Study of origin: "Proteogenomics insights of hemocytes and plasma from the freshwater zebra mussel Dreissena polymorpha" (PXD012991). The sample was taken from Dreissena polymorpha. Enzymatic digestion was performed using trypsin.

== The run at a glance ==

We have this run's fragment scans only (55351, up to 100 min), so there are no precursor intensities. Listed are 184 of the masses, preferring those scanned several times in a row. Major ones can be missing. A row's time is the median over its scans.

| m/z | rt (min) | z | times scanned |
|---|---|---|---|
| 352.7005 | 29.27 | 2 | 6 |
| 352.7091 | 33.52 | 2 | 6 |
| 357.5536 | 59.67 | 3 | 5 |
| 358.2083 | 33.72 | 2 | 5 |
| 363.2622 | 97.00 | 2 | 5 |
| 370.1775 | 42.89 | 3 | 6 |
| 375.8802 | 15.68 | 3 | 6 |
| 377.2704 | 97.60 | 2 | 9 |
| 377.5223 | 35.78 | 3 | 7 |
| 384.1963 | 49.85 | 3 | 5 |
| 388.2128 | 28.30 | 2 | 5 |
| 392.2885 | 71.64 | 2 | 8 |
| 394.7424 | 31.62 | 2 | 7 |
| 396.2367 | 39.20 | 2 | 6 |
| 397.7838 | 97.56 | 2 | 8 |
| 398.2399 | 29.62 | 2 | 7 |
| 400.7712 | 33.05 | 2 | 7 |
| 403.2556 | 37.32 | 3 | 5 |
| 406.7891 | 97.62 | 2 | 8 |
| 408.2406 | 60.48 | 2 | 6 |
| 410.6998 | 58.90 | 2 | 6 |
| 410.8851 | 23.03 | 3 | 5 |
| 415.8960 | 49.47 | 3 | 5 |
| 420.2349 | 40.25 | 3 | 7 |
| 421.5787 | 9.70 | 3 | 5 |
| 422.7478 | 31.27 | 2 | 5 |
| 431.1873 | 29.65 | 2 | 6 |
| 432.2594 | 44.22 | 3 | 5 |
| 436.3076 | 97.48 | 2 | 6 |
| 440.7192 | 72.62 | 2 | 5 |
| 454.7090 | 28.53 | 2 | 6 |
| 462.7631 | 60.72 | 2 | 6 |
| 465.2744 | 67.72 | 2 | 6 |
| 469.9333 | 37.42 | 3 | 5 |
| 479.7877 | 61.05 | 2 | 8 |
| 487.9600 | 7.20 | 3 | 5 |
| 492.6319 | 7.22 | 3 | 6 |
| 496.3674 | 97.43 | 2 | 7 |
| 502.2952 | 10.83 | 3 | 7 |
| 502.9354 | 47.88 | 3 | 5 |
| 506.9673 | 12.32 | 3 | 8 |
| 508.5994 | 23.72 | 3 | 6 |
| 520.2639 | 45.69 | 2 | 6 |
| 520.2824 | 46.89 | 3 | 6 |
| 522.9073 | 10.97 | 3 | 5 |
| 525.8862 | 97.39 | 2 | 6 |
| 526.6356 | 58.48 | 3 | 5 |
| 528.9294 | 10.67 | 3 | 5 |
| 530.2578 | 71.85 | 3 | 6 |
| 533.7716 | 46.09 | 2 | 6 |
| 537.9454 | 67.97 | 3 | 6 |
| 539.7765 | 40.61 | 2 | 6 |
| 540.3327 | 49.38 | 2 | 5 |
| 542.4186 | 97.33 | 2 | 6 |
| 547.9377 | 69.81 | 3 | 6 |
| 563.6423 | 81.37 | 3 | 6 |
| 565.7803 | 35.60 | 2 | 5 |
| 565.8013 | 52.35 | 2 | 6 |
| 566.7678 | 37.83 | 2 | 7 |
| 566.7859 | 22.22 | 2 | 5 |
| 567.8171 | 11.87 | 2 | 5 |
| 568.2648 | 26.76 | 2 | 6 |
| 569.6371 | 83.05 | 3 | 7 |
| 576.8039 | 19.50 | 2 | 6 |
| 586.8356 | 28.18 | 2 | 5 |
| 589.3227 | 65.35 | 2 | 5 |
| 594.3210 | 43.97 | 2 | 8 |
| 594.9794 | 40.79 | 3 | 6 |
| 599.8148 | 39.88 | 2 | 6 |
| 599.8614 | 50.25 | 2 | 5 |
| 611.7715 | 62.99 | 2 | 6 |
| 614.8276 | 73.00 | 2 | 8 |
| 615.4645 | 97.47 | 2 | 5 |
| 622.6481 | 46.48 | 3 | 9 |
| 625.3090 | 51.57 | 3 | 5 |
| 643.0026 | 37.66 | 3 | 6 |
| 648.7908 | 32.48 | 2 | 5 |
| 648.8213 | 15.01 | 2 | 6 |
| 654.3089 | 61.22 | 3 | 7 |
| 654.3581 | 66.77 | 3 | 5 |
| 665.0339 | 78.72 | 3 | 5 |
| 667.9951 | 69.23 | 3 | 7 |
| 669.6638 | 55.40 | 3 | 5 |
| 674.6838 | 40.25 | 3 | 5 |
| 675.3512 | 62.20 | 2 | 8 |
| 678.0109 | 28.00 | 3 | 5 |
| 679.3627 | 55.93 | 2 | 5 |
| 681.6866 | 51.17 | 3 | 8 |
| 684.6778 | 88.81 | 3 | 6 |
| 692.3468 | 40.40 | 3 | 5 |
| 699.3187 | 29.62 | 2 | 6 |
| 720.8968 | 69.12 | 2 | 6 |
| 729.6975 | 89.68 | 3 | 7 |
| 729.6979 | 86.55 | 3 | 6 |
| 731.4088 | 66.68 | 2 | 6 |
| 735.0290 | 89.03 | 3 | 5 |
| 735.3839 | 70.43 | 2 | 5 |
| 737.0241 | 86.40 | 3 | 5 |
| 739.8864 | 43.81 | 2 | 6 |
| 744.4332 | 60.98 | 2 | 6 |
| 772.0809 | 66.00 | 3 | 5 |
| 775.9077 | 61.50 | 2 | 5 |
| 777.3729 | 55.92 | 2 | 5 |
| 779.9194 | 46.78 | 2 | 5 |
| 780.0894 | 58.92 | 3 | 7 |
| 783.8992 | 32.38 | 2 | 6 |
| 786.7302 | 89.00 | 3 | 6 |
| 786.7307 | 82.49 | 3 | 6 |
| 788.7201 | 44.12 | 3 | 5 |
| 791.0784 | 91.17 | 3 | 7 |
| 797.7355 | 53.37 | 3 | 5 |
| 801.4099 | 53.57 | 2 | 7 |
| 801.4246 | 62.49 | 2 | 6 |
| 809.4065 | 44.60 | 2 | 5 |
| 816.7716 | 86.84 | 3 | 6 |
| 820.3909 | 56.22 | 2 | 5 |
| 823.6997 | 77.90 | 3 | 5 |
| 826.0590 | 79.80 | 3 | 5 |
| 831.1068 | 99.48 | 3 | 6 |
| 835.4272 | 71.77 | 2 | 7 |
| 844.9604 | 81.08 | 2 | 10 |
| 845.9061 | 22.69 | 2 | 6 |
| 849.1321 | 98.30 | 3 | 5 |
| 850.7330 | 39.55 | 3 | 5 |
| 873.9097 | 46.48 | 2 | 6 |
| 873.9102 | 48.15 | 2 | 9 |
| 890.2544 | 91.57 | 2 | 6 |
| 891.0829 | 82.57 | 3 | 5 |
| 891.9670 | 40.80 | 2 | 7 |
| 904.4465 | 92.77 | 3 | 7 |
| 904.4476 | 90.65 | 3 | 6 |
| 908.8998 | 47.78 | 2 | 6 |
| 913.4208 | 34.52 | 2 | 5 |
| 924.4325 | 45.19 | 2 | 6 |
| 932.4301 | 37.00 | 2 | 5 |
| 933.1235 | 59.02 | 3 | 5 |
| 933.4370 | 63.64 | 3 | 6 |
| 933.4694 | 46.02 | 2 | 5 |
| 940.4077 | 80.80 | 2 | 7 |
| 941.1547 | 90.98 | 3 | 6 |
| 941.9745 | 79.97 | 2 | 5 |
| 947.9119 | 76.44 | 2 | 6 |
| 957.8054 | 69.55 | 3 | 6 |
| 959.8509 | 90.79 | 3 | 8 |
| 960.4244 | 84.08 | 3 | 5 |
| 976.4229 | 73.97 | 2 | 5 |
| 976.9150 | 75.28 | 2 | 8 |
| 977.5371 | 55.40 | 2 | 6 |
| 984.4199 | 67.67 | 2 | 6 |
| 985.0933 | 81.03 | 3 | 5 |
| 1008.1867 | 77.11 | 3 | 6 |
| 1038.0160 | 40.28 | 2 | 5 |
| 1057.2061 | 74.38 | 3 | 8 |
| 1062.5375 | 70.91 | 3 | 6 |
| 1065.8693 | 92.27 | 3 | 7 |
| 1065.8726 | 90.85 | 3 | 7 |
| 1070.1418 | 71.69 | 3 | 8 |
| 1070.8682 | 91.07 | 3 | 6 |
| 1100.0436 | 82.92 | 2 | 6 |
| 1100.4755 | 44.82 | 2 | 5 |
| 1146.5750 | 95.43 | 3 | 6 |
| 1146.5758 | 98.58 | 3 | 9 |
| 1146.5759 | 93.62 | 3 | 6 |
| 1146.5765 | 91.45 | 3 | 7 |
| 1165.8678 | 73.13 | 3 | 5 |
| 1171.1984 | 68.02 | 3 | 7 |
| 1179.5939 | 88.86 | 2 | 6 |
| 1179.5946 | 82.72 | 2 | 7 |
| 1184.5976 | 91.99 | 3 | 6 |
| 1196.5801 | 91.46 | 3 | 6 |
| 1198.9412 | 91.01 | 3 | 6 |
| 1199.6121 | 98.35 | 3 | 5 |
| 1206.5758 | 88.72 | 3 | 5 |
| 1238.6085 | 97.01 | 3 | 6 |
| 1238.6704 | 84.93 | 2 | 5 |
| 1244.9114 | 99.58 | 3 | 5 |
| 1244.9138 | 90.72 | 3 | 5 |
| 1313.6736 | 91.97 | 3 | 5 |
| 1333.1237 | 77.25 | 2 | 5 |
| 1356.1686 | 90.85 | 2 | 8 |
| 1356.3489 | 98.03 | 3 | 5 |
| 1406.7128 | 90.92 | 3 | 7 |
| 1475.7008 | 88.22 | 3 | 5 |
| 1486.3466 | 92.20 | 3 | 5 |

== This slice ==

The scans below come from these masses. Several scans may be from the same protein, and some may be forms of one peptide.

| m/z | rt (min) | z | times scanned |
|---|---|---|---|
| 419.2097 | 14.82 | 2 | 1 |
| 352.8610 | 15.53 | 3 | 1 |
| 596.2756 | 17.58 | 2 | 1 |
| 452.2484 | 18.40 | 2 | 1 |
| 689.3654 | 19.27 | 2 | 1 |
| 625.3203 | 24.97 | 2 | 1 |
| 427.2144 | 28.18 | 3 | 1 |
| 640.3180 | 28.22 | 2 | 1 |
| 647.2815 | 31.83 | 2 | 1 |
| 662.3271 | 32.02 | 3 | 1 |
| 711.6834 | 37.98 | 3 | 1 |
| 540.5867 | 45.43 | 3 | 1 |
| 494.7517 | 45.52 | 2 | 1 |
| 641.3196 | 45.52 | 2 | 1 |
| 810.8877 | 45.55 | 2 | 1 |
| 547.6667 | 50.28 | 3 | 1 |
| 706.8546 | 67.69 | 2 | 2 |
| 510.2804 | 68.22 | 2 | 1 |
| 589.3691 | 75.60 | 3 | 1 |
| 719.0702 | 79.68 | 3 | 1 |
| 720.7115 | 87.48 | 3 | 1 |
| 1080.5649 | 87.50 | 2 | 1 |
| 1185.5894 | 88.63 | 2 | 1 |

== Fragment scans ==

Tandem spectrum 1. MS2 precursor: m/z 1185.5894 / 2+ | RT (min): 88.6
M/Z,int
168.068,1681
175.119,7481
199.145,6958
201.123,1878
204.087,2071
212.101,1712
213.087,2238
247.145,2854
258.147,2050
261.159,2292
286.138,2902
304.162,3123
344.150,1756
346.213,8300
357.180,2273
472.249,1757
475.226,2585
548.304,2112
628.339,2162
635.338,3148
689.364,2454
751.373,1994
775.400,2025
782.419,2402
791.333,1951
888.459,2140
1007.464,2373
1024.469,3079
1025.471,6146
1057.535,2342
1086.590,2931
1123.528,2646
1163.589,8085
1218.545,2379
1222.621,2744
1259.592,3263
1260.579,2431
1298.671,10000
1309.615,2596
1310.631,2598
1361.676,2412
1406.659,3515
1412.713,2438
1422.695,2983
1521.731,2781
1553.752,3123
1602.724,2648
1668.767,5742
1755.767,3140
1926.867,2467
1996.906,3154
First choice: VVFVGSIDFFSDQFFSSSVQK
Confidence in the match: high, 99%
Lower-ranked matches: none in contention
Source protein: Dolichyl-diphosphooligosaccharide--protein glycosyltransferase 48 kDa subunit (DPMN_119533, A0A9D4GLX7)
Marked peaks: b3 = 346.213, b2 = 199.145, y14 = 1668.767, y12 = 1406.659, y11 = 1259.592, y6 = 635.338, y13 = 1553.752, y9 = 1057.535, y5 = 548.304, y2-NH3 = 258.147

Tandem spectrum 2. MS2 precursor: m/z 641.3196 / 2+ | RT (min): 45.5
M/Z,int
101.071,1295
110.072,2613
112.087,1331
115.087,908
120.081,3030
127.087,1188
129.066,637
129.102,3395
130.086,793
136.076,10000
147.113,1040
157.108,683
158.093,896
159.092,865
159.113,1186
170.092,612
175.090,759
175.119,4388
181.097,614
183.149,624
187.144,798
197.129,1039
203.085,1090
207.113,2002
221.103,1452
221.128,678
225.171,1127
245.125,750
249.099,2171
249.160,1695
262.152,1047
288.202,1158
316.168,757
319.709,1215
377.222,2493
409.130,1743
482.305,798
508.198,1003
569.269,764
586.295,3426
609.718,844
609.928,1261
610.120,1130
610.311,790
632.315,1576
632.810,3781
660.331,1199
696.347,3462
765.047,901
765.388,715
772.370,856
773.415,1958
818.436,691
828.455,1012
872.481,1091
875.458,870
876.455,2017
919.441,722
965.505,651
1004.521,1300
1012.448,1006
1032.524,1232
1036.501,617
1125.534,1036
First choice: RLSGGDWFTSR
Confidence in the match: high, 99%
Lower-ranked matches: none in contention
Source protein: Phosphatase PP2A regulatory subunit A/Splicing factor 3B subunit 1-like HEAT repeat domain-containing protein (DPMN_058194, A0A9D4C1Q3)
Marked peaks: y1 = 175.119, precursor-NH3²⁺ = 632.810, y5 = 696.347, b6 = 586.295, imm F = 120.081, precursor-H2O²⁺ = 632.315, imm R-NH3 = 112.087, y2 = 262.152, y10 = 1125.534, y9 = 1012.448, y1-NH3 = 158.093, imm W = 159.092, b7 = 772.370, b6-NH3 = 569.269, y2-NH3 = 245.125, b8 = 919.441, y1-H2O = 157.108

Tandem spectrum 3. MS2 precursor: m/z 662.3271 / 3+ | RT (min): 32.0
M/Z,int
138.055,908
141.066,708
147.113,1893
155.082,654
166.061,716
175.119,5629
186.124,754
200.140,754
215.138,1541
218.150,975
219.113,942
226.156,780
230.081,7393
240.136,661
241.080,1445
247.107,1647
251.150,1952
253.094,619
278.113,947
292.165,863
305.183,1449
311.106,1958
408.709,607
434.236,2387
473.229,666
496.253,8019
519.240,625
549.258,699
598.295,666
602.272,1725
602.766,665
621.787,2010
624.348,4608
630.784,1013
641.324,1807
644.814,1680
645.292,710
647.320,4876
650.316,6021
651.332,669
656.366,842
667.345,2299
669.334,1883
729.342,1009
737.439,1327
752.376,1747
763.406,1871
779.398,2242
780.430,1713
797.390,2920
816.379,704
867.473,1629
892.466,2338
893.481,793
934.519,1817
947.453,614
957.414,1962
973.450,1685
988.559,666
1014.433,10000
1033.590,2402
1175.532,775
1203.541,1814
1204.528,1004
First choice: unidentified

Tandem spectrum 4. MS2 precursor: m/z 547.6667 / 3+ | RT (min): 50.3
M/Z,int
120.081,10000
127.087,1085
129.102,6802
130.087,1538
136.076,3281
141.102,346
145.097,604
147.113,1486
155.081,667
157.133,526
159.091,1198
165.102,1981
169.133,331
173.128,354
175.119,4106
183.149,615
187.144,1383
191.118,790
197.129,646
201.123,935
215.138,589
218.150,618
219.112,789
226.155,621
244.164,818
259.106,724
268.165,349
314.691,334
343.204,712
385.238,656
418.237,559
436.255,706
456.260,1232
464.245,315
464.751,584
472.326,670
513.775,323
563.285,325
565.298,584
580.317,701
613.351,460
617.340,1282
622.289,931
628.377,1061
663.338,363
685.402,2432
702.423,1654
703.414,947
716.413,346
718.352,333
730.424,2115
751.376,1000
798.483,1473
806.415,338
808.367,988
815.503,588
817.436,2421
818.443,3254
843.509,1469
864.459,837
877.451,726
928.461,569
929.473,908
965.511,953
First choice: YTRPVIILGPLKDR
Confidence in the match: high, 99%
Lower-ranked matches: none in contention
Source protein: Uncharacterized protein (DPMN_134997, A0A9D4JFD7)
Marked peaks: y1 = 175.119, imm Y = 136.076, y6 = 685.402, b6 = 730.424, y7 = 798.483, b7 = 843.509, b5 = 617.340, y5 = 628.377, y6²⁺ = 343.204, y3 = 418.237, int. LGP = 268.165, y5²⁺ = 314.691

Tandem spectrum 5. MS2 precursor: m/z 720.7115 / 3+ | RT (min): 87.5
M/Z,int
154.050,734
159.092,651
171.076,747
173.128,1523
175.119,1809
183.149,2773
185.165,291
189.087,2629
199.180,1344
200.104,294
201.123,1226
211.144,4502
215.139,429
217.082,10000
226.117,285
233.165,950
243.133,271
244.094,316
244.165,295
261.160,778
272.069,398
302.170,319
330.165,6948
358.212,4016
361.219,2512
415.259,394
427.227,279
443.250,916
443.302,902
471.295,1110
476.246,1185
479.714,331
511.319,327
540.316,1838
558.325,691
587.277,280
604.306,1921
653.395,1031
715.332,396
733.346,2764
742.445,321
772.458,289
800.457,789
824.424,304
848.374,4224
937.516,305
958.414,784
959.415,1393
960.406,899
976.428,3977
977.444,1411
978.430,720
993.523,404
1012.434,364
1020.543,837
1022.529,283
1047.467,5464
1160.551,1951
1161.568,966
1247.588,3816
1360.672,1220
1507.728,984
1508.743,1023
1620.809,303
First choice: SELIPLFISLAQDEQDSVR
Confidence in the match: high, 99%
Lower-ranked matches: none in contention
Source protein: Phosphatase PP2A regulatory subunit A/Splicing factor 3B subunit 1-like HEAT repeat domain-containing protein (DPMN_058194, A0A9D4C1Q3)
Marked peaks: b2 = 217.082, b3 = 330.165, y9 = 1047.467, int. IP = 211.144, y7 = 848.374, int. PLF = 358.212, y8 = 976.428, y11 = 1247.588, int. IP-CO = 183.149, y6 = 733.346, a2 = 189.087, y3 = 361.219, y10 = 1160.551, y5 = 604.306, y1 = 175.119, int. IS-CO = 173.128, y8-NH3 = 959.415, int. IS = 201.123, y12 = 1360.672, y4 = 476.246, int. IPLF = 471.295, b6 = 653.395, y13 iso1 = 1508.743, y13 = 1507.728, int. LF-CO = 233.165, b4 = 443.250, b7 = 800.457, y8-H2O = 958.414, int. LF = 261.160, int. PLFIS = 558.325, int. EL-CO = 215.139, y6-H2O = 715.332, y8-H2O²⁺ = 479.714, a3 = 302.170, int. QD = 244.094, y14 = 1620.809, int. AQ = 200.104, a7 = 772.458, y5-NH3 = 587.277, int. EL = 243.133

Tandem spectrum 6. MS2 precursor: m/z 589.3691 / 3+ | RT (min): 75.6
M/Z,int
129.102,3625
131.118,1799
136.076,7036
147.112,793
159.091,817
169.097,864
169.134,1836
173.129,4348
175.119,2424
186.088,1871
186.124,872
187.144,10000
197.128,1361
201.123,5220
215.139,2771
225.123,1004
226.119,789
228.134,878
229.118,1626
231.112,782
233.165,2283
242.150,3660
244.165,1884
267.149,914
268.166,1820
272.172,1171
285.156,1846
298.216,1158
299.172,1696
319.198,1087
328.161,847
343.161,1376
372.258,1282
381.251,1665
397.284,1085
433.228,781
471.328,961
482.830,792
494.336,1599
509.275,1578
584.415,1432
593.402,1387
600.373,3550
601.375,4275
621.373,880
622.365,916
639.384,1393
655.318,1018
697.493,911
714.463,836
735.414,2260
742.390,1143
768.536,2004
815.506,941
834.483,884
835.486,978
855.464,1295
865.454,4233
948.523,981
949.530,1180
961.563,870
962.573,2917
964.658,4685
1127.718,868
First choice: LQVANLYPVAILVKPK
Confidence in the match: high, 99%
Lower-ranked matches: none in contention
Source protein: Uncharacterized protein (DPMN_134997, A0A9D4JFD7)
Marked peaks: imm Y = 136.076, y9 = 964.658, b2 = 242.150, y1-H2O = 129.102, y7 = 768.536, y2 = 244.165, int. VAN = 285.156, int. PVA = 268.166, int. QVA = 299.172, int. PVAI = 381.251, int. PVAIL = 494.336, b5-NH3 = 509.275, y5 = 584.415, b6 = 639.384, int. PVAILV = 593.402, y3 = 372.258, int. VAIL = 397.284, b2-NH3 = 225.123, y4 = 471.328, b6-NH3 = 622.365, y6 = 697.493, b6-H2O = 621.373, y10 = 1127.718, y1 = 147.112, y9²⁺ = 482.830

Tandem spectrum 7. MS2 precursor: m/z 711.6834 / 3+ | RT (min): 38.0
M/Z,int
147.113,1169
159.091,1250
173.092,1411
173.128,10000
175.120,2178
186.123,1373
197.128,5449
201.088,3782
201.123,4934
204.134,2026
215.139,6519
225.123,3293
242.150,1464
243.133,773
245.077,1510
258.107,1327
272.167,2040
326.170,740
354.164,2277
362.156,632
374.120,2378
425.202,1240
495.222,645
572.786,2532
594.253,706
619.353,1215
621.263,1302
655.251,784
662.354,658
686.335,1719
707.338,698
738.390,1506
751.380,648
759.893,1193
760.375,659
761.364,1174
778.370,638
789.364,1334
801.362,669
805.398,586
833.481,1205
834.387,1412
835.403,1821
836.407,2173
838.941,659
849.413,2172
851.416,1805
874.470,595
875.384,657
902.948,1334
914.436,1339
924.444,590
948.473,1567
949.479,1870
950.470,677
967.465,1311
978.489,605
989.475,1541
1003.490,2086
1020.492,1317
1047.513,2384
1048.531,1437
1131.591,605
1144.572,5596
First choice: SLAEQVSHHPPTAALC[Carbamidomethyl]TEGK
Confidence in the match: high, 99%
Lower-ranked matches: none in contention
Source protein: Oxysterol-binding protein (DPMN_100244, A0A9D4LFJ3)
Marked peaks: a2 = 173.128, y11 = 1144.572, b2 = 201.123, y11²⁺ = 572.786, y10 = 1047.513, y8 = 849.413, y2 = 204.134, b9 = 989.475, y2-H2O = 186.123, y1 = 147.113, y5 = 594.253, y6 = 707.338, y7 = 778.370, int. SHH = 362.156

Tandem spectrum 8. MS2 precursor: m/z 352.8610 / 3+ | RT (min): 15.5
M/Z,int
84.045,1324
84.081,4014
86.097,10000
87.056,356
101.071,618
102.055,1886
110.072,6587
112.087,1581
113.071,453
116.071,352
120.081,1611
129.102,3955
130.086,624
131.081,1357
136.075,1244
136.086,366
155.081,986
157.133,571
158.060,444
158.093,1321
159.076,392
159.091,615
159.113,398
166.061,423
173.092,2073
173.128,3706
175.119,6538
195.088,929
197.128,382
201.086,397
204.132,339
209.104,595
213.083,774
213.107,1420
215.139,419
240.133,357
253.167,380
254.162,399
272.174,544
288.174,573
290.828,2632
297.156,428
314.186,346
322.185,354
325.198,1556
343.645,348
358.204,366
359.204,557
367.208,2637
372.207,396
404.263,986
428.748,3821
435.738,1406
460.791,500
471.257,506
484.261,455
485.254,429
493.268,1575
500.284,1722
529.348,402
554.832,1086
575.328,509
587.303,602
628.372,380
First choice: AELRQHFR
Confidence in the match: high, 99%
Lower-ranked matches: none in contention
Source protein: Phosphatase PP2A regulatory subunit A/Splicing factor 3B subunit 1-like HEAT repeat domain-containing protein (DPMN_058194, A0A9D4C1Q3)
Marked peaks: imm L/I = 86.097, imm H = 110.072, y1 = 175.119, y6²⁺ = 428.748, a2 = 173.092, imm E = 102.055, imm F = 120.081, imm R-NH3 = 112.087, y7²⁺ = 493.268, imm E-H2O = 84.045, y1-NH3 = 158.093, imm Q = 101.071, y4 = 587.303, y7-H2O²⁺ = 484.261, b2 = 201.086, y5²⁺ = 372.207, y2 = 322.185

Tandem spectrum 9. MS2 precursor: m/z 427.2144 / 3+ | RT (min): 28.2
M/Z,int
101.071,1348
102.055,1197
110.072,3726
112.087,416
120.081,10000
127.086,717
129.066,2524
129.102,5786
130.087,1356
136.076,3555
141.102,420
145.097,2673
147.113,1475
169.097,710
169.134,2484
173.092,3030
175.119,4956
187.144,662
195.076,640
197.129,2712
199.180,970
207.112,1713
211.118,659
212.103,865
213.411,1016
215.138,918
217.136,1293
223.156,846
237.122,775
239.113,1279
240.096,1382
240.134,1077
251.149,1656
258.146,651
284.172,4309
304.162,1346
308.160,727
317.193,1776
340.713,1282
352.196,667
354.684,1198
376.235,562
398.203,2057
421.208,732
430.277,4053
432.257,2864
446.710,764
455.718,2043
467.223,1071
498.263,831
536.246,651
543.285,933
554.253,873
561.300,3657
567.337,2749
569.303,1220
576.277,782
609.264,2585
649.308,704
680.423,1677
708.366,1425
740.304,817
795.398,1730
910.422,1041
First choice: QQLDSFEKER
Confidence in the match: high, 99%
Lower-ranked matches: none in contention
Source protein: Mitochondria-eating protein C-terminal domain-containing protein (DPMN_102923, A0A9D4H8X0)
Marked peaks: imm F = 120.081, y1 = 175.119, y4 = 561.300, y3 = 432.257, y6²⁺ = 398.203, y7²⁺ = 455.718, y6 = 795.398, y5 = 708.366, b2-NH3 = 240.096, a1 = 101.071, y2 = 304.162, b2-H2O = 239.113, y5²⁺ = 354.684, imm E = 102.055, b4-H2O = 467.223, y7 = 910.422, y4-H2O = 543.285, b5-H2O = 554.253, y7-H2O²⁺ = 446.710, precursor-H2O³⁺ = 421.208, b3-H2O = 352.196, imm R-NH3 = 112.087

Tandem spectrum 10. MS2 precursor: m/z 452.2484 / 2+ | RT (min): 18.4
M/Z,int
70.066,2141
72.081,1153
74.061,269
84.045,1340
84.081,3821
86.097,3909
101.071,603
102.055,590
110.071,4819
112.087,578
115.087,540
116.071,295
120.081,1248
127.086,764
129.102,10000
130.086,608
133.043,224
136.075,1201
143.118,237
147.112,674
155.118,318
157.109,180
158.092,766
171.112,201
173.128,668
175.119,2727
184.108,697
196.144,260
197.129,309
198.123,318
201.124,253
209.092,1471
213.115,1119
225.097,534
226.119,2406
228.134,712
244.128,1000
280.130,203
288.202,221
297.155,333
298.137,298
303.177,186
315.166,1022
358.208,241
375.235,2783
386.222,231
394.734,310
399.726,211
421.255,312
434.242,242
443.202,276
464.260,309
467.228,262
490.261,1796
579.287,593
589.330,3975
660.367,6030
First choice: DKAVDSLR
Confidence in the match: high, 99%
Lower-ranked matches: none in contention
Source protein: Phosphatase PP2A regulatory subunit A/Splicing factor 3B subunit 1-like HEAT repeat domain-containing protein (DPMN_058194, A0A9D4C1Q3)
Marked peaks: y6 = 660.367, y5 = 589.330, imm L/I = 86.097, imm K-NH3 = 84.081, y3 = 375.235, y1 = 175.119, b2-H2O = 226.119, y4 = 490.261, imm V = 72.081, b3 = 315.166, b2 = 244.128, y1-NH3 = 158.092, int. SL-CO = 173.128, imm R-NH3 = 112.087, b3-H2O = 297.155, y7²⁺ = 394.734, b3-NH3 = 298.137, int. SL = 201.124, y3-NH3 = 358.208, int. AV-CO = 143.118, y7-NH3²⁺ = 386.222, y2 = 288.202, int. AV = 171.112, y1-H2O = 157.109

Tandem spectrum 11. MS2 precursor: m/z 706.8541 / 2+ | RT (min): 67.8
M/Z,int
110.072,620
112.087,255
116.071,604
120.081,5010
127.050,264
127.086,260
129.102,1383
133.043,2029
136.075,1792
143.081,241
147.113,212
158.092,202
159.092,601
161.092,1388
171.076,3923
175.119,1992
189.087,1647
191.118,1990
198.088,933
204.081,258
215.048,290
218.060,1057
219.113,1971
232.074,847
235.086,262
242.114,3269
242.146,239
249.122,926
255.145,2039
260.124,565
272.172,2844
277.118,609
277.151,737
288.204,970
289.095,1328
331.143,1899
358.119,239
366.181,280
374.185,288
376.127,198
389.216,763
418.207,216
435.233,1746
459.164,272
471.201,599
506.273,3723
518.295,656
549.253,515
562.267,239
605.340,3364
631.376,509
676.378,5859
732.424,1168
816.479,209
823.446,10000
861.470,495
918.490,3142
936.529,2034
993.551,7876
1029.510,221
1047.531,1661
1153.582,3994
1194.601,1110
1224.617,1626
First choice: TSAC[Carbamidomethyl]GLFAVAYPR
Confidence in the match: high, 99%
Lower-ranked matches: none in contention
Source protein: Phosphatase PP2A regulatory subunit A/Splicing factor 3B subunit 1-like HEAT repeat domain-containing protein (DPMN_058194, A0A9D4C1Q3)
Marked peaks: y7 = 823.446, y9 = 993.551, y6 = 676.378, imm F = 120.081, y10 = 1153.582, b2-H2O = 171.076, y4 = 506.273, y5 = 605.340, b3-H2O = 242.114, y2 = 272.172, y2-NH3 = 255.145, y8 = 936.529, imm C(cam) = 133.043, y1 = 175.119, int. FA-CO = 191.118, int. FA = 219.113, int. C[Carbamidomethyl]GL = 331.143, imm Y = 136.075, y3 = 435.233, b2 = 189.087, y11 = 1224.617, a2 = 161.092, int. AC[Carbamidomethyl]G = 289.095, int. C[Carbamidomethyl]G = 218.060, int. AC[Carbamidomethyl] = 232.074, int. GLFA = 389.216, b3 = 260.124, b5-H2O = 459.164, int. AC[Carbamidomethyl]-CO = 204.081, imm R-NH3 = 112.087, y3-NH3 = 418.207, y1-NH3 = 158.092, int. SAC[Carbamidomethyl]G = 376.127

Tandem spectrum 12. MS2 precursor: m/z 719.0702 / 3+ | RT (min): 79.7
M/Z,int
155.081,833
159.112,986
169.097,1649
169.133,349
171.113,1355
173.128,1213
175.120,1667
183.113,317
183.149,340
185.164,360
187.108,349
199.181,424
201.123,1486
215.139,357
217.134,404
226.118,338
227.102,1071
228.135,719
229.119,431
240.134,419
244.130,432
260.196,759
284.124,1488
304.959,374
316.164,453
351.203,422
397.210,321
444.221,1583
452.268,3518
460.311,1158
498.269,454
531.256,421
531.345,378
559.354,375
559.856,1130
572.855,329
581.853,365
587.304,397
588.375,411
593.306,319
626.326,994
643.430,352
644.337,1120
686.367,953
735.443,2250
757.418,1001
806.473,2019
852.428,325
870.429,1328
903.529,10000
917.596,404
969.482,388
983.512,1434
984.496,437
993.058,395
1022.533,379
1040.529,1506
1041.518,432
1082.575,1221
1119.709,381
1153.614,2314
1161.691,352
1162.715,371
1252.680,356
First choice: AVGPEITEKDLVPAFQSLLK
Confidence in the match: high, 99%
Lower-ranked matches: none in contention
Source protein: Phosphatase PP2A regulatory subunit A/Splicing factor 3B subunit 1-like HEAT repeat domain-containing protein (DPMN_058194, A0A9D4C1Q3)
Marked peaks: y8 = 903.529, y8²⁺ = 452.268, b11 = 1153.614, y6 = 735.443, y7 = 806.473, int. PA = 169.097, b10 = 1040.529, int. GPE = 284.124, int. SL = 201.123, b2 = 171.113, int. SL-CO = 173.128, y4 = 460.311, int. PAFQSL = 644.337, int. PE = 227.102, int. GP = 155.081, y2 = 260.196, b3 = 228.135, int. PAF = 316.164, int. KD = 244.130, int. DL = 229.119, int. PAFQS = 531.256, y5 = 588.375, y18²⁺ = 993.058, b10-H2O = 1022.533, int. IT = 215.139, b12 = 1252.680, int. GPEI = 397.210, int. SL-H2O = 183.113

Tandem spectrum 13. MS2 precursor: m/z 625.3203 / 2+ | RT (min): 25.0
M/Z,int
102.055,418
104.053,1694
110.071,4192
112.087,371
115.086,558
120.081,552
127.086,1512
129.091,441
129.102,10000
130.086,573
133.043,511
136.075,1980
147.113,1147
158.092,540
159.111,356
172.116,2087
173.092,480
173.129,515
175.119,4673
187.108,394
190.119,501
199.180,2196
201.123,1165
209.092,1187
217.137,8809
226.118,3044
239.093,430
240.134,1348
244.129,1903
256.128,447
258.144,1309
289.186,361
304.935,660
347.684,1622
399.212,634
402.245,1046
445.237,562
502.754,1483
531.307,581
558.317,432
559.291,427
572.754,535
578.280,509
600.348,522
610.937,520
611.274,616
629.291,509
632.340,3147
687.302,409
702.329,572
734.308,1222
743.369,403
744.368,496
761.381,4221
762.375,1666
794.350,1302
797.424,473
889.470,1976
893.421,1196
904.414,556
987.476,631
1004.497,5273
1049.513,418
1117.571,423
First choice: VTGVVTDSSDAAK
Confidence in the match: fairly high, 85%
Lower-ranked matches: none in contention
Source protein: Oxysterol-binding protein (DPMN_100244, A0A9D4LFJ3)
Marked peaks: y1-H2O = 129.102, b3-H2O = 240.134, b3 = 258.144, y8 = 794.350, y9 = 893.421, b2 = 201.123, y1 = 147.113, y1-NH3 = 130.086, a2 = 173.129, y6 = 578.280, y11 = 1049.513, y3 = 289.186

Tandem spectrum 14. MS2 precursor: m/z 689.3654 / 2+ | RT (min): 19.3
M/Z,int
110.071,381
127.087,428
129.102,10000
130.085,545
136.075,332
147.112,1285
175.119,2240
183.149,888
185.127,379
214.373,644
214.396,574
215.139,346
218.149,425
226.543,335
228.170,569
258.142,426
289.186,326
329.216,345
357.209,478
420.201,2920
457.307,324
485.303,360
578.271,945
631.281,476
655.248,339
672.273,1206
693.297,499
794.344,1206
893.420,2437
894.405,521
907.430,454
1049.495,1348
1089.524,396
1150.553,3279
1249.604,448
Relative to scan 13, the neutral mass is about 128.09 Da heavier. Recurring here: that scan's y1, y3, y6, y8, y9 and y11. Moved by the same mass: that scan's b2 to 329.216 (b3 here).
First choice: KVTGVVTDSSDAAK
Confidence in the match: high, 99%
Lower-ranked matches: none in contention
Source protein: Oxysterol-binding protein (DPMN_100244, A0A9D4LFJ3)
Marked peaks: y1-H2O = 129.102, y12 = 1150.553, y9 = 893.420, y11 = 1049.495, y1 = 147.112, y8 = 794.344, y6 = 578.271, b2 = 228.170, y1-NH3 = 130.085, y7 = 693.297, int. VTGV = 357.209, y13 = 1249.604, int. VTG = 258.142, y2 = 218.149, b11 = 1089.524, b5 = 485.303, b3 = 329.216, y3 = 289.186, a5 = 457.307

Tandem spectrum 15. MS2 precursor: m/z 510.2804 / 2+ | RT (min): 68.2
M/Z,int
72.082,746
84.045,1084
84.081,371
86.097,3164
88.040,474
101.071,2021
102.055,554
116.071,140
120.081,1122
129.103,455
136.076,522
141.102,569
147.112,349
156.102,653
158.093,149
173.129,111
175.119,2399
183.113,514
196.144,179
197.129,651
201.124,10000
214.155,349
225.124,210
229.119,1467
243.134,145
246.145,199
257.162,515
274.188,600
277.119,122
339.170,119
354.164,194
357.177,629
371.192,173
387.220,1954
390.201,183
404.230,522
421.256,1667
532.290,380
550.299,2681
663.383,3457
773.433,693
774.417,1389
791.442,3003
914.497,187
First choice: DIQLEFVR
Confidence in the match: high, 99%
Lower-ranked matches: none in contention
Source protein: Dolichyl-diphosphooligosaccharide--protein glycosyltransferase 48 kDa subunit (DPMN_119533, A0A9D4GLX7)
Marked peaks: a2 = 201.124, y5 = 663.383, imm L/I = 86.097, y6 = 791.442, y4 = 550.299, y1 = 175.119, imm Q = 101.071, y6-H2O²⁺ = 387.220, y3 = 421.256, b2 = 229.119, y6-NH3 = 774.417, imm F = 120.081, imm E-H2O = 84.045, imm V = 72.082, y6-H2O = 773.433, b3 = 357.177, y2 = 274.188, imm E = 102.055, y3-NH3 = 404.230, y2-NH3 = 257.162, a1 = 88.040, y4-H2O = 532.290, int. LE-H2O = 225.124, int. LEF = 390.201, int. QLE = 371.192, y1-NH3 = 158.093, int. LE = 243.134, int. EF = 277.119, b3-H2O = 339.170

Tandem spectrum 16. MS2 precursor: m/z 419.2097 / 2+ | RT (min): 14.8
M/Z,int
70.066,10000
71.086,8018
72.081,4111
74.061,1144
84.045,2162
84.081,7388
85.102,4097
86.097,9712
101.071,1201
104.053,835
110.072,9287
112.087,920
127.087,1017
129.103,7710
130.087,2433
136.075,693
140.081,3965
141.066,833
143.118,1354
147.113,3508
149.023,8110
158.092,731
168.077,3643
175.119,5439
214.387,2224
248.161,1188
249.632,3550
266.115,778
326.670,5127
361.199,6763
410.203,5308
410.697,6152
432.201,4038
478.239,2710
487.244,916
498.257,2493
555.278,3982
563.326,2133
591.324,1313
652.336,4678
First choice: QGPGHWR
Confidence in the match: fairly high, 95%
Lower-ranked matches: none in contention
Source protein: Oxysterol-binding protein (DPMN_100244, A0A9D4LFJ3)
Marked peaks: imm P = 70.066, imm H = 110.072, y2 = 361.199, precursor-NH3²⁺ = 410.697, y1 = 175.119, precursor-H2O²⁺ = 410.203, y5²⁺ = 326.670, y5 = 652.336, y4 = 555.278, b2-H2O = 168.077, y3 = 498.257, imm Q-NH3 = 84.045, a1 = 101.071, imm R-NH3 = 112.087, b3-NH3 = 266.115, a2 = 158.092

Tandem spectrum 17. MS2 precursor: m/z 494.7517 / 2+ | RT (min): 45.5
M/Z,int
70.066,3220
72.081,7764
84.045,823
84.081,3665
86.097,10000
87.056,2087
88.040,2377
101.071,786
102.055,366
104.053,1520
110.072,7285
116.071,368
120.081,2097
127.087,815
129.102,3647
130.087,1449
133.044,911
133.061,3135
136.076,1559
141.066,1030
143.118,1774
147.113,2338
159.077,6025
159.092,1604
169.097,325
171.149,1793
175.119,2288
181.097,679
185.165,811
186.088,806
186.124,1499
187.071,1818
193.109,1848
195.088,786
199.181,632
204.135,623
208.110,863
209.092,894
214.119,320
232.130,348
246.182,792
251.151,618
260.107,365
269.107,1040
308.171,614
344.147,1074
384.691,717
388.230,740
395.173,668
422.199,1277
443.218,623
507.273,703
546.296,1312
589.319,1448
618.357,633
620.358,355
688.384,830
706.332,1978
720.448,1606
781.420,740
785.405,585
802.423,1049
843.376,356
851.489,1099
First choice: DANVDDLVK
Confidence in the match: high, 99%
Lower-ranked matches: none in contention
Source protein: Damage-specific DNA-binding protein 1 (DPMN_006553, A0A9D4MVE6)
Marked peaks: imm L/I = 86.097, imm V = 72.081, a2 = 159.077, imm K-NH3 = 84.081, y1-H2O = 129.102, a1 = 88.040, y1 = 147.113, imm N = 87.056, b2 = 187.071, y1-NH3 = 130.087, y5 = 589.319, int. DDL = 344.147, y7 = 802.423, y6 = 688.384, y2 = 246.182, y7-NH3 = 785.405

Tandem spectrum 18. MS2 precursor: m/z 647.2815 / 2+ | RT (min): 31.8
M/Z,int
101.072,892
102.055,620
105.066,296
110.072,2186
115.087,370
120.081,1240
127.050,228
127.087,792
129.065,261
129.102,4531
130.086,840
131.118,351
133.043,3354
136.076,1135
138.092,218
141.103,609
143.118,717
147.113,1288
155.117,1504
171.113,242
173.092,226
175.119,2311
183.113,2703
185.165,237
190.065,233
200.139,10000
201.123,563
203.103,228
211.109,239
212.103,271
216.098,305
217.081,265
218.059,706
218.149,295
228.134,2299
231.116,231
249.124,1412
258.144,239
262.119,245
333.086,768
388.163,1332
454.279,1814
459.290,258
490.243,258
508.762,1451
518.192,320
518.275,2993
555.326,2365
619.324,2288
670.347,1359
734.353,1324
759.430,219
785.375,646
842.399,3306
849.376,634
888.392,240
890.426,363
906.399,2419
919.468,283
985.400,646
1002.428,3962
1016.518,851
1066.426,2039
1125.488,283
First choice: NLC[Carbamidomethyl]GDDTPM[Oxidation]VR
Confidence in the match: high, 99%
Lower-ranked matches: none in contention
Source protein: Phosphatase PP2A regulatory subunit A/Splicing factor 3B subunit 1-like HEAT repeat domain-containing protein (DPMN_058194, A0A9D4C1Q3)
Marked peaks: a2 = 200.139, y9-CH4SO = 1002.428, imm C(cam) = 133.043, y8-CH4SO = 842.399, y4 = 518.275, y8 = 906.399, y5-CH4SO = 555.326, y1 = 175.119, b2 = 228.134, y5 = 619.324, y9 = 1066.426, y4-CH4SO = 454.279, y6-CH4SO = 670.347, b3 = 388.163, y6 = 734.353, int. C[Carbamidomethyl]GD = 333.086, y7-CH4SO = 785.375, y7 = 849.376, y8-H2O = 888.392, b2-NH3 = 211.109

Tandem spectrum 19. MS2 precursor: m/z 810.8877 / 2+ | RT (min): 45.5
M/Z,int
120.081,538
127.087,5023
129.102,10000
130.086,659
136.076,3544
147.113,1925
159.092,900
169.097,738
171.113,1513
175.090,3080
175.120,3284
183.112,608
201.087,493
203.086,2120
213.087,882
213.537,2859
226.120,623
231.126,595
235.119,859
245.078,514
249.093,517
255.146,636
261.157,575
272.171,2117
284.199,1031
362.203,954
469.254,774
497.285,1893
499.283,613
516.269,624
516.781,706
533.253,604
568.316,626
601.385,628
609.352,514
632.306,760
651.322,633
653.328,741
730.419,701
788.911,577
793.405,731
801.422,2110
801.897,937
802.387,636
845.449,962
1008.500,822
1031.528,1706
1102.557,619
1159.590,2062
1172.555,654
First choice: AMEEGAWDEANRLK with an M+1 precursor
Confidence in the match: fairly high, 90%
Lower-ranked matches: none in contention
Source protein: Oxysterol-binding protein (DPMN_100244, A0A9D4LFJ3)
Marked peaks: y1-H2O = 129.102, a2 = 175.090, b2 = 203.086, y10 = 1159.590, y1 = 147.113, y8 = 1031.528, y7 = 845.449, imm W = 159.092, y6 = 730.419, y1-NH3 = 130.086, y5 = 601.385, y8²⁺ = 516.269, y9 = 1102.557

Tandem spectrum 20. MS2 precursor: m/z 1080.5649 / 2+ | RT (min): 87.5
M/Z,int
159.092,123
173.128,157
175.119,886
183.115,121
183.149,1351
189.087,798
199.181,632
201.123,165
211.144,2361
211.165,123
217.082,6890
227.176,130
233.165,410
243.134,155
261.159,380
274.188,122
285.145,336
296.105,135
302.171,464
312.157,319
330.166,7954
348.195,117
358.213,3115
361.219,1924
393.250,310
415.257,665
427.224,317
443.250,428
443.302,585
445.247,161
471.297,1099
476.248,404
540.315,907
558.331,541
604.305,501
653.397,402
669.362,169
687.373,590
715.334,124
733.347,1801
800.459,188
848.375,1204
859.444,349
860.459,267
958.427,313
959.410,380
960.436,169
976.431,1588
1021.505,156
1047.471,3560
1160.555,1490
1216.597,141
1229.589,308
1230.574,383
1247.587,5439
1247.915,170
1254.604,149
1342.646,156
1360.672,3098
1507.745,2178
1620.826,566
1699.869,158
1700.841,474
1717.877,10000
Same neutral mass as scan 5, at another charge and at about the same time. Shared peaks include that scan's y7, y8, y9, y10, y11, y12, y13 and y14.
First choice: SELIPLFISLAQDEQDSVR
Confidence in the match: high, 99%
Lower-ranked matches: none in contention
Source protein: Phosphatase PP2A regulatory subunit A/Splicing factor 3B subunit 1-like HEAT repeat domain-containing protein (DPMN_058194, A0A9D4C1Q3)
Marked peaks: y15 = 1717.877, b3 = 330.166, b2 = 217.082, y11 = 1247.587, y9 = 1047.471, int. PLF = 358.213, y12 = 1360.672, int. IP = 211.144, y13 = 1507.745, y3 = 361.219, y6 = 733.347, y8 = 976.431, y10 = 1160.555, int. IP-CO = 183.149, y7 = 848.375, int. IPLF = 471.297, y1 = 175.119, a2 = 189.087, a4 = 415.257, int. LI-CO = 199.181, y14 = 1620.826, int. PLFIS = 558.331, y5 = 604.305, y15-NH3 = 1700.841, a3 = 302.171, b4 = 443.250, int. LF-CO = 233.165, y4 = 476.248, y8-NH3 = 959.410, int. LF = 261.159, y15²⁺ = 859.444, b3-H2O = 312.157, y8-H2O = 958.427, b7 = 800.459, int. IS = 201.123, y15-H2O = 1699.869, int. IS-CO = 173.128, int. EL = 243.134, int. LI = 227.176, y6-H2O = 715.334, y2 = 274.188, int. IS-H2O = 183.115, int. FIS = 348.195

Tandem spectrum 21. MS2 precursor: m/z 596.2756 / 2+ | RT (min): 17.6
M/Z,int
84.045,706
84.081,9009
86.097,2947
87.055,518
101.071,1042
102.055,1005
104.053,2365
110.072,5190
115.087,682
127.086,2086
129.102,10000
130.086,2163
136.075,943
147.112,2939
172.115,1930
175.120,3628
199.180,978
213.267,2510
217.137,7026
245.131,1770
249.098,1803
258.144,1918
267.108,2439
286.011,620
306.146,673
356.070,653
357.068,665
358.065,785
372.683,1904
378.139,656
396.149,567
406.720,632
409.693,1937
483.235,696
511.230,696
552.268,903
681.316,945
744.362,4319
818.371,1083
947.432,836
First choice: MLEHEYNQK
Confidence in the match: high, 99%
Lower-ranked matches: none in contention
Source protein: Oxysterol-binding protein (DPMN_100244, A0A9D4LFJ3)
Marked peaks: y1-H2O = 129.102, imm K-NH3 = 84.081, a2 = 217.137, imm H = 110.072, imm L/I = 86.097, y1 = 147.112, imm M = 104.053, y1-NH3 = 130.086, y6²⁺ = 409.693, y2-NH3 = 258.144, b2 = 245.131, y6 = 818.371, imm Q = 101.071, imm E = 102.055, y5 = 681.316, imm Y = 136.075, y4 = 552.268, y7 = 947.432, imm E-H2O = 84.045, b4 = 511.230, a4 = 483.235, int. EHE-H2O = 378.139, int. EHE = 396.149, imm N = 87.055

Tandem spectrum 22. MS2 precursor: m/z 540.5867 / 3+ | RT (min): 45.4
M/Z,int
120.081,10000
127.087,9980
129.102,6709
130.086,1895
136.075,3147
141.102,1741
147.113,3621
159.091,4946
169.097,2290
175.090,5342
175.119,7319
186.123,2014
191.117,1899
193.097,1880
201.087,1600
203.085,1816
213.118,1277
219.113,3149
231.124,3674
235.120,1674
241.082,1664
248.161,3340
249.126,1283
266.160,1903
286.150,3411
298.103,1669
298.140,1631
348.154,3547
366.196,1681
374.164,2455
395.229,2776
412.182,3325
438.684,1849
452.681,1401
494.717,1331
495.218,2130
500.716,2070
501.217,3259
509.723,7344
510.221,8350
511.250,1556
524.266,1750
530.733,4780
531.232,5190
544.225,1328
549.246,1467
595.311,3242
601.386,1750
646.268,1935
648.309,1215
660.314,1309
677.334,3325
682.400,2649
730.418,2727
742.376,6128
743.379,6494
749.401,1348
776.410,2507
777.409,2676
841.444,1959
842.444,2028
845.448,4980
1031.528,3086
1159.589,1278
First choice: AMEEGAWDEANRLK
Confidence in the match: high, 99%
Lower-ranked matches: none in contention
Source protein: Oxysterol-binding protein (DPMN_100244, A0A9D4LFJ3)
Marked peaks: y1-H2O = 129.102, a2 = 175.090, y7 = 845.448, imm W = 159.091, y1 = 147.113, y8 = 1031.528, y6 = 730.418, y1-NH3 = 130.086, b2 = 203.085, y10 = 1159.589
Likely also present: KHPAENVVFAEFTK [z=3] - y2 = 248.161, b2 = 266.160, y3 = 395.229, y5 = 595.311, b6 = 677.334, y6 = 742.376, b7 = 776.410, y7 = 841.444

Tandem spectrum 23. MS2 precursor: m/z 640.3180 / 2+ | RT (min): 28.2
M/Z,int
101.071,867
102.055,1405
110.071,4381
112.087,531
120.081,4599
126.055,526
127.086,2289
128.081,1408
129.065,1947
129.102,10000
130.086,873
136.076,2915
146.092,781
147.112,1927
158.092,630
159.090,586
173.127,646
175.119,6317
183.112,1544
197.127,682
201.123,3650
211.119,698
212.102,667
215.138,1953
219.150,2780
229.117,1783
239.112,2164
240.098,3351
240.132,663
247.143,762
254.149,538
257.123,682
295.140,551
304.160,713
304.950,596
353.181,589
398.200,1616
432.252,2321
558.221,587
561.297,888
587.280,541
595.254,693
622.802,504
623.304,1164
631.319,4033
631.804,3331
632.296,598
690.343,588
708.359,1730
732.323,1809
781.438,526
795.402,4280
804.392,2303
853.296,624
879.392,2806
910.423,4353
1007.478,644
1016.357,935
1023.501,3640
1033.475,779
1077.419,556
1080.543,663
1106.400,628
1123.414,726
Same neutral mass as scan 9, at another charge and at about the same time. Shared peaks include scan 9's y1, y2, y3, y4, y5, y6, y6²⁺ and y7.
First choice: QQLDSFEKER
Confidence in the match: high, 99%
Lower-ranked matches: none in contention
Source protein: Mitochondria-eating protein C-terminal domain-containing protein (DPMN_102923, A0A9D4H8X0)
Marked peaks: y1 = 175.119, imm F = 120.081, y7 = 910.423, y6 = 795.402, precursor-H2O²⁺ = 631.319, int. LD-CO = 201.123, y8 = 1023.501, b2-NH3 = 240.098, precursor-NH3²⁺ = 631.804, y3 = 432.252, b2-H2O = 239.112, int. LD = 229.117, y5 = 708.359, y6²⁺ = 398.200, imm E = 102.055, y4 = 561.297, a1 = 101.071, y2 = 304.160, b2 = 257.123, y1-NH3 = 158.092, b3-NH3 = 353.181, imm R-NH3 = 112.087

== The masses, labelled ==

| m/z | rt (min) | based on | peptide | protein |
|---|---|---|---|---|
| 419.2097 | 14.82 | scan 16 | QGPGHWR | Oxysterol-binding protein (A0A9D4LFJ3) |
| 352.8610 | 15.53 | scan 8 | AELRQHFR | Phosphatase PP2A regulatory subunit A/Splicing factor 3B subunit 1-like HEAT repeat domain-containing protein (A0A9D4C1Q3) |
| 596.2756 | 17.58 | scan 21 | MLEHEYNQK | Oxysterol-binding protein (A0A9D4LFJ3) |
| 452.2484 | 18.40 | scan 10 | DKAVDSLR | Phosphatase PP2A regulatory subunit A/Splicing factor 3B subunit 1-like HEAT repeat domain-containing protein (A0A9D4C1Q3) |
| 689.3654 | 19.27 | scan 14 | KVTGVVTDSSDAAK | Oxysterol-binding protein (A0A9D4LFJ3) |
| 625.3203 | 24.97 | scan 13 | VTGVVTDSSDAAK | Oxysterol-binding protein (A0A9D4LFJ3) |
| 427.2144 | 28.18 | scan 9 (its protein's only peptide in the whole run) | QQLDSFEKER | Mitochondria-eating protein C-terminal domain-containing protein (A0A9D4H8X0) (rests on one peptide) |
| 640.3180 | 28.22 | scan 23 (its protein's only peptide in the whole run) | QQLDSFEKER | Mitochondria-eating protein C-terminal domain-containing protein (A0A9D4H8X0) (rests on one peptide) |
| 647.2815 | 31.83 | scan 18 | NLC[Carbamidomethyl]GDDTPM[Oxidation]VR | Phosphatase PP2A regulatory subunit A/Splicing factor 3B subunit 1-like HEAT repeat domain-containing protein (A0A9D4C1Q3) |
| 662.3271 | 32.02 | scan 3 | unknown | - |
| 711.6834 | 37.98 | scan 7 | SLAEQVSHHPPTAALC[Carbamidomethyl]TEGK | Oxysterol-binding protein (A0A9D4LFJ3) |
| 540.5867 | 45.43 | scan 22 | AMEEGAWDEANRLK | Oxysterol-binding protein (A0A9D4LFJ3) |
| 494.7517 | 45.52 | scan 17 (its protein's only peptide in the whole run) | DANVDDLVK | Damage-specific DNA-binding protein 1 (A0A9D4MVE6) (rests on one peptide) |
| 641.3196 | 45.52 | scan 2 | RLSGGDWFTSR | Phosphatase PP2A regulatory subunit A/Splicing factor 3B subunit 1-like HEAT repeat domain-containing protein (A0A9D4C1Q3) |
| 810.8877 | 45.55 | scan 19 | AMEEGAWDEANRLK with an M+1 precursor | Oxysterol-binding protein (A0A9D4LFJ3) |
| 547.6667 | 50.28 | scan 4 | YTRPVIILGPLKDR | Uncharacterized protein (A0A9D4JFD7) |
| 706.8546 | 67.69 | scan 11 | TSAC[Carbamidomethyl]GLFAVAYPR | Phosphatase PP2A regulatory subunit A/Splicing factor 3B subunit 1-like HEAT repeat domain-containing protein (A0A9D4C1Q3) |
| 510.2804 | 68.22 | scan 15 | DIQLEFVR | Dolichyl-diphosphooligosaccharide--protein glycosyltransferase 48 kDa subunit (A0A9D4GLX7) |
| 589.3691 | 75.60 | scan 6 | LQVANLYPVAILVKPK | Uncharacterized protein (A0A9D4JFD7) |
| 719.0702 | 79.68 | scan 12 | AVGPEITEKDLVPAFQSLLK | Phosphatase PP2A regulatory subunit A/Splicing factor 3B subunit 1-like HEAT repeat domain-containing protein (A0A9D4C1Q3) |
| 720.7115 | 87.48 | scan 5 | SELIPLFISLAQDEQDSVR | Phosphatase PP2A regulatory subunit A/Splicing factor 3B subunit 1-like HEAT repeat domain-containing protein (A0A9D4C1Q3) |
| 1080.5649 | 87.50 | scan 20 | SELIPLFISLAQDEQDSVR | Phosphatase PP2A regulatory subunit A/Splicing factor 3B subunit 1-like HEAT repeat domain-containing protein (A0A9D4C1Q3) |
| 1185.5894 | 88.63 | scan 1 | VVFVGSIDFFSDQFFSSSVQK | Dolichyl-diphosphooligosaccharide--protein glycosyltransferase 48 kDa subunit (A0A9D4GLX7) |

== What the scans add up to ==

- Scans 1 and 15: 2 peptides of Dolichyl-diphosphooligosaccharide--protein glycosyltransferase 48 kDa subunit (DPMN_119533, A0A9D4GLX7). These scans cover residues 235-255 and 331-338 of its 437 residues.
- Scans 2, 5, 8, 10, 11, 12, 18 and 20: 7 peptides of Phosphatase PP2A regulatory subunit A/Splicing factor 3B subunit 1-like HEAT repeat domain-containing protein (DPMN_058194, A0A9D4C1Q3). These scans cover residues 148-155, 176-199, 206-224, 245-263 and 315-334 of its 631 residues.
- Scans 4 and 6: 2 peptides of Uncharacterized protein (DPMN_134997, A0A9D4JFD7). These scans cover residues 293-306 and 398-413 of its 484 residues.
- Scans 7, 13, 14, 16, 19, 21 and 22: 6 peptides of Oxysterol-binding protein (DPMN_100244, A0A9D4LFJ3). These scans cover residues 207-215, 276-282, 469-488, 579-592 and 671-684 of its 785 residues.